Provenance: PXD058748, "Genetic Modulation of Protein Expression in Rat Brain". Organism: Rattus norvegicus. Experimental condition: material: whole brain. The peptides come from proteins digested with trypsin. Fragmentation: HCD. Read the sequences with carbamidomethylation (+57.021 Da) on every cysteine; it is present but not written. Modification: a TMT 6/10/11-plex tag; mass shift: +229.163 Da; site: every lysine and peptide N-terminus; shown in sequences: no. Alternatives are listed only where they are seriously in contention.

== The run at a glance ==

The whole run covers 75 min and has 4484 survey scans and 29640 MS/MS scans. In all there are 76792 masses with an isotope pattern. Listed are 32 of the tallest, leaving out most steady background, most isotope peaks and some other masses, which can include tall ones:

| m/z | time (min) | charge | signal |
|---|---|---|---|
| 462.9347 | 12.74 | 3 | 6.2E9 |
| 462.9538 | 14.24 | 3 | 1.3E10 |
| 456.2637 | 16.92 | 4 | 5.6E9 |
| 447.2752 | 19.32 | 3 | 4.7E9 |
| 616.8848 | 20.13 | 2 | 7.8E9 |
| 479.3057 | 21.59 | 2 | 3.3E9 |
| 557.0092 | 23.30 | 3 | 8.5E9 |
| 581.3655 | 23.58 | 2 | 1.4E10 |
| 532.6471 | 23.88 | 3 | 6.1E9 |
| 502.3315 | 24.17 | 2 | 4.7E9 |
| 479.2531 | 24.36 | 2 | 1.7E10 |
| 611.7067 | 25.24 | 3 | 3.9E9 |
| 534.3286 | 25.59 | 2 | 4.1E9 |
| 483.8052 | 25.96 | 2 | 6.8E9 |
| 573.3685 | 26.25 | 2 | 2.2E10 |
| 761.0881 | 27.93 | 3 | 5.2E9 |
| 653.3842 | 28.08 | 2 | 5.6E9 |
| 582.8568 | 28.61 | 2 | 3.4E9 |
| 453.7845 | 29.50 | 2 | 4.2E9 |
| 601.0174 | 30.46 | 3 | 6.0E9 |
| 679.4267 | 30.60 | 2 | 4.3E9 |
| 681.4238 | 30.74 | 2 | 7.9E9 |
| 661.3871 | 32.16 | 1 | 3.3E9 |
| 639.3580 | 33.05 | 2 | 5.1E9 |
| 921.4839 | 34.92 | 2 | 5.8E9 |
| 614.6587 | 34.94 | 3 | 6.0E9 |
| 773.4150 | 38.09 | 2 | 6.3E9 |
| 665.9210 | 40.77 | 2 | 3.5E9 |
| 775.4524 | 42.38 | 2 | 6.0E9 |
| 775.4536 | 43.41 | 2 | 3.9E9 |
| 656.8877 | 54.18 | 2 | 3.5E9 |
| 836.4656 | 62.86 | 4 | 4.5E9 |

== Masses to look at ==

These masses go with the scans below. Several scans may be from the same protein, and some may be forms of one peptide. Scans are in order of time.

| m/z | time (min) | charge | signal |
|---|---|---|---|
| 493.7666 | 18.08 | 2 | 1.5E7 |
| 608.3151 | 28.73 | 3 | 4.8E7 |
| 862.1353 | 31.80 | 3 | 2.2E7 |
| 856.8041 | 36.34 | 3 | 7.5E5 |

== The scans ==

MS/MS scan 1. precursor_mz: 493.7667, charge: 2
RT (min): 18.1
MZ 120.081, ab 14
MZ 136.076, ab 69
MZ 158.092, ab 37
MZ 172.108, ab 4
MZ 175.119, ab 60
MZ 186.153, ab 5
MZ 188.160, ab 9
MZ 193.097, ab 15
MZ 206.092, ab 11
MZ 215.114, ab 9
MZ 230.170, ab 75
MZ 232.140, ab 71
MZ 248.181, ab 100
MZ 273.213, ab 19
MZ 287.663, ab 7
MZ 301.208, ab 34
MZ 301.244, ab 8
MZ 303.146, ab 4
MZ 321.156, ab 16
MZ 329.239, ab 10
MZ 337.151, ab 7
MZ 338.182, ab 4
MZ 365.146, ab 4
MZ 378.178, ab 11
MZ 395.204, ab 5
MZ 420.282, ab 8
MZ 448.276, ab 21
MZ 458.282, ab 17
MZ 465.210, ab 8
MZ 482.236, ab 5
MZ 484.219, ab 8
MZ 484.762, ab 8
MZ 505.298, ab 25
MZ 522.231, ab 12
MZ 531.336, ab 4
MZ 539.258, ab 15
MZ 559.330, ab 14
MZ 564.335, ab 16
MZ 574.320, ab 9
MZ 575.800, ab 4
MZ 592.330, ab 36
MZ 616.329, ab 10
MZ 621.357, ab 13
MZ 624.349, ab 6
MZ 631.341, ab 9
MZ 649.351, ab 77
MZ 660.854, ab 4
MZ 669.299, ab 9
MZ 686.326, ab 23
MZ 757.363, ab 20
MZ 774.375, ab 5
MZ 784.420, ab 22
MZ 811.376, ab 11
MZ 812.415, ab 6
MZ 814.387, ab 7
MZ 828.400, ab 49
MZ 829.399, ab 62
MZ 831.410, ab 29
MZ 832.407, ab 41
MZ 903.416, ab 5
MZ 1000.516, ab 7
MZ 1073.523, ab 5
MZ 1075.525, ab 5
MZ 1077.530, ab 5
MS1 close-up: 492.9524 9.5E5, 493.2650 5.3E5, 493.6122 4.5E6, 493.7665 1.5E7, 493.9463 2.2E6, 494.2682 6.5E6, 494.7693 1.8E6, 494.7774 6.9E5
Ions assigned:
* 120.081 = Imm-F
* 136.076 = Imm-Y
* 158.092 = y1-NH3
* 175.119 = y1
* 230.170 = tag ion
* 273.213 = a1
* 301.208 = b1
* 321.156 = y2-NH3
* 338.182 = y2
* 365.146 = int GSGY
* 378.178 = y3-NH3
* 395.204 = y3
* 420.282 = a2
* 448.276 = b2
* 465.210 = y4-NH3
* 482.236 = y4
* 484.762 = parent-H2O^2
* 505.298 = b3
* 522.231 = y5-NH3
* 539.258 = y5
* 564.335 = a4
* 574.320 = b4-H2O
* 592.330 = b4
* 621.357 = a5
* 631.341 = b5-H2O
* 649.351 = b5
* 669.299 = y6-NH3
* 686.326 = y6
* 784.420 = a6
* 812.415 = b6
Best candidate: AFGSGYR
ID confidence: near certain
Could also be: none
Source protein: Eukaryotic translation initiation factor 4B (Eif4b, Q5RKG9)

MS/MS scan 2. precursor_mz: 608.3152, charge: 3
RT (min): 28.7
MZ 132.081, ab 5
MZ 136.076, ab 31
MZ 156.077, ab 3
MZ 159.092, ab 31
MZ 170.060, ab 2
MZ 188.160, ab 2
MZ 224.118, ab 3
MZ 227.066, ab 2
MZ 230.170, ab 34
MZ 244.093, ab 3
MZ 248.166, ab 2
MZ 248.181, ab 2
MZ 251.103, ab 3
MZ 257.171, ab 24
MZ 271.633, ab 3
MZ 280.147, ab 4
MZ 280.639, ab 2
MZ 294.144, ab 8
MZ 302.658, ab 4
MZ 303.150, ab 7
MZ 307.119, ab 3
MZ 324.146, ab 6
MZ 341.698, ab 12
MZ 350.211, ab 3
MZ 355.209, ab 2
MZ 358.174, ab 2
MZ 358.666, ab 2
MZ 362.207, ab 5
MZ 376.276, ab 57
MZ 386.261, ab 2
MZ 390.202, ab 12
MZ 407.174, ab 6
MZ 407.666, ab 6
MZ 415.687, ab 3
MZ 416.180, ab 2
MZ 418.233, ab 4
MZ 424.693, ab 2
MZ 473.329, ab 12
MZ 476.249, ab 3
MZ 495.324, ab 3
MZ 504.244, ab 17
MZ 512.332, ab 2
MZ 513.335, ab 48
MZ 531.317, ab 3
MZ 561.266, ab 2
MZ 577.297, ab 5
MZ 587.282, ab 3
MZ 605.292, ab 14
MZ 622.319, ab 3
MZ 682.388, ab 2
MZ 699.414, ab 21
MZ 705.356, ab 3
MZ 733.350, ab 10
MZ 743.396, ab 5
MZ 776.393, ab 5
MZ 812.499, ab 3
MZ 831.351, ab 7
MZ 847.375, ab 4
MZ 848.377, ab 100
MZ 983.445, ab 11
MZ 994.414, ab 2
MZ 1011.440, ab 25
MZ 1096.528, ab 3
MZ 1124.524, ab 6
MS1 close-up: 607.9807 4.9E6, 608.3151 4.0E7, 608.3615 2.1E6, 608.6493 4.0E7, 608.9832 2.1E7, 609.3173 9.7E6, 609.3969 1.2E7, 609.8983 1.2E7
Ions assigned:
* 136.076 = Imm-Y
* 159.092 = Imm-W
* 230.170 = tag ion
* 244.093 = int QD
* 257.171 = y2^2
* 324.146 = int WH
* 341.698 = y3-NH3^2
* 350.211 = y3^2
* 362.207 = a1
* 376.276 = y1
* 390.202 = b1
* 476.249 = a2
* 495.324 = y2-H2O
* 504.244 = b2
* 513.335 = y2
* 577.297 = a3
* 587.282 = b3-H2O
* 605.292 = b3
* 682.388 = y3-NH3
* 699.414 = y3
* 705.356 = a4
* 733.350 = b4
* 812.499 = y4
* 831.351 = b5-NH3
* 848.377 = b5
* 983.445 = a6
* 994.414 = b6-NH3
* 1011.440 = b6
* 1096.528 = a7
* 1124.524 = b7
Best candidate: CNTQDYIWHK
ID confidence: near certain
Could also be: none
Source protein: Chondroitin sulfate proteoglycan 5 (Cspg5, Q9ERQ6)

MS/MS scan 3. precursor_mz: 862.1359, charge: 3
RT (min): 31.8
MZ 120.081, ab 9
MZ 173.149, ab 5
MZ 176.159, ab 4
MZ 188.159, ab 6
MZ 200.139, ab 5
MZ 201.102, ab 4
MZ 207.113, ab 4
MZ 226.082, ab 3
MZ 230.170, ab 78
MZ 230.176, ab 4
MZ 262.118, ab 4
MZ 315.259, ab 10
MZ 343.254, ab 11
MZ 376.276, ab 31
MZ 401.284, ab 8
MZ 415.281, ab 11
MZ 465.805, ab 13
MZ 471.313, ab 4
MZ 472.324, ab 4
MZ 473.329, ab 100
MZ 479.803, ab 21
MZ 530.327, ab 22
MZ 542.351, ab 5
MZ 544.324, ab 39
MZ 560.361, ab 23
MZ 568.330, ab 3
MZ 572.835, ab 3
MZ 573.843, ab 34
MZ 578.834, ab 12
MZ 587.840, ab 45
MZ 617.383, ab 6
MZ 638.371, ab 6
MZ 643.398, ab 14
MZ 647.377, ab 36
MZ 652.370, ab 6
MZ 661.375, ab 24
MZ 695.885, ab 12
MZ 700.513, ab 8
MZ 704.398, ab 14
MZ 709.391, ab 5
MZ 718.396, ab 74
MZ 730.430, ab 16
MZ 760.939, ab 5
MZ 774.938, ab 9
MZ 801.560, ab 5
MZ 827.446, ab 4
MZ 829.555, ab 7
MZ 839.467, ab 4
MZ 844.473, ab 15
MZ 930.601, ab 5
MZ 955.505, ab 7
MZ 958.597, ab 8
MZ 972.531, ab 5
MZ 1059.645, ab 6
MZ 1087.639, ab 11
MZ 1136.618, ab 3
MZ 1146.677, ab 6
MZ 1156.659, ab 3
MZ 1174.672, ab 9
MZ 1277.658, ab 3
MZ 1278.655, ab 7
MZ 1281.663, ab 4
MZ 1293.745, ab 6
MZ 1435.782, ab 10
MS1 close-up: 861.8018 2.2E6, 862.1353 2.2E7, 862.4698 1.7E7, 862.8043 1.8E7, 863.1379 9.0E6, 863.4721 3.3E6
Ions assigned:
* 120.081 = Imm-F
* 230.170 = tag ion
* 262.118 = int FN
* 315.259 = a1
* 343.254 = b1
* 376.276 = y1
* 415.281 = b3^2
* 473.329 = y2
* 479.803 = b4^2
* 542.351 = y3-H2O
* 544.324 = b5^2
* 560.361 = y3
* 578.834 = b6-H2O^2
* 587.840 = b6^2
* 643.398 = y4-CH4SO
* 652.370 = b7-H2O^2
* 661.375 = b7^2
* 700.513 = b2
* 709.391 = b8-H2O^2
* 718.396 = b8^2
* 730.430 = y5-CH4SO
* 774.938 = b9^2
* 801.560 = a3
* 829.555 = b3
* 844.473 = y6-CH4SO
* 930.601 = a4
* 958.597 = b4
* 972.531 = y7-CH4SO
* 1059.645 = a5
* 1087.639 = b5
* 1146.677 = a6
* 1156.659 = b6-H2O
* 1174.672 = b6
* 1435.782 = b8
Best candidate: LKEEESFNIQNSM[Oxidation]SPK
ID confidence: near certain
Could also be: none
Source protein: Chondroitin sulfate proteoglycan 5 (Cspg5, Q9ERQ6)

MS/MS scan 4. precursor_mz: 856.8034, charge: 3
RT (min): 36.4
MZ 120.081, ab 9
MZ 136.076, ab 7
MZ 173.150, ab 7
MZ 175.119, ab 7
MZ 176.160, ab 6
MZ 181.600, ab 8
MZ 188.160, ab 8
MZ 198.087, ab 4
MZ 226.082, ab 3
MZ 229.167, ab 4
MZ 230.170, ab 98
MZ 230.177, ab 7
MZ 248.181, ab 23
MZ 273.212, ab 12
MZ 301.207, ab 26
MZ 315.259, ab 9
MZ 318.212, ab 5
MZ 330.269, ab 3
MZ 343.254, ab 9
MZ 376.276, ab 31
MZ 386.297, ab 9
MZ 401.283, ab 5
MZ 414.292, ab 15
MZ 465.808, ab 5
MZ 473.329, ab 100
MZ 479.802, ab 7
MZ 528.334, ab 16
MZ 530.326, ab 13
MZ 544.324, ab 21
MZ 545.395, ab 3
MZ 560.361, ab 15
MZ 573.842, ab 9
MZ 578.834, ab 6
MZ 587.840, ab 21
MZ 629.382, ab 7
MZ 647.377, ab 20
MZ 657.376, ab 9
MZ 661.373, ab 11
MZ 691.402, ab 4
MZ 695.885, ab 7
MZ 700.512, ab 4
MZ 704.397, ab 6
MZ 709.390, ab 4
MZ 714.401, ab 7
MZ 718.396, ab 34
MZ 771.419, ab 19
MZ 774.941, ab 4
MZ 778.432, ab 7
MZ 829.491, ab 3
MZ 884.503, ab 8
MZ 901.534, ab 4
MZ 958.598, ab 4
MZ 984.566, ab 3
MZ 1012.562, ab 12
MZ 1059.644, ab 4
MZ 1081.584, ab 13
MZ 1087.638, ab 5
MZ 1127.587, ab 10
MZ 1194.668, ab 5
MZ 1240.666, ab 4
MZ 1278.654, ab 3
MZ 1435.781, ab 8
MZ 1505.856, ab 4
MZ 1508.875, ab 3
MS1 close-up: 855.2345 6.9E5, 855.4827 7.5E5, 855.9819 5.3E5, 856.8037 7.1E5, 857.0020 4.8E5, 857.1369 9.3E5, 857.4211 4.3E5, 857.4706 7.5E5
Compared with scan 3, this peptide measures about 16.00 Da lighter. Recurring here: that scan's b6^2, b7^2, b8, b8^2, b9^2, y1, y2 and y3.
Ions assigned:
* 120.081 = Imm-F
* 230.170 = tag ion
* 315.259 = a1
* 343.254 = b1
* 376.276 = y1
* 473.329 = y2
* 479.802 = b4^2
* 544.324 = b5^2
* 560.361 = y3
* 578.834 = b6-H2O^2
* 587.840 = b6^2
* 661.373 = b7^2
* 691.402 = y4
* 700.512 = b2
* 709.390 = b8-H2O^2
* 718.396 = b8^2
* 774.941 = b9^2
* 778.432 = y5
* 958.598 = b4
* 1059.644 = a5
* 1087.638 = b5
* 1435.781 = b8
Best candidate: LKEEESFNIQNSMSPK
ID confidence: near certain
Could also be: none
Source protein: Chondroitin sulfate proteoglycan 5 (Cspg5, Q9ERQ6)

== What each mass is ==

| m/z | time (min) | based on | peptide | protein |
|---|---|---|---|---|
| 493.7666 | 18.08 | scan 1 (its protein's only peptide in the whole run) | AFGSGYR | Eif4b (rests on one peptide) |
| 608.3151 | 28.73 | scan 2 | CNTQDYIWHK | Cspg5 |
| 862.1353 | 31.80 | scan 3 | LKEEESFNIQNSM[Oxidation]SPK | Cspg5 |
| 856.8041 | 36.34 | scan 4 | LKEEESFNIQNSMSPK | Cspg5 |

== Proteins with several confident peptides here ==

- Scans 2, 3 and 4: 2 peptides of Chondroitin sulfate proteoglycan 5 (Cspg5, Q9ERQ6). These scans cover residues 404-413 and 535-550 of its 571 residues.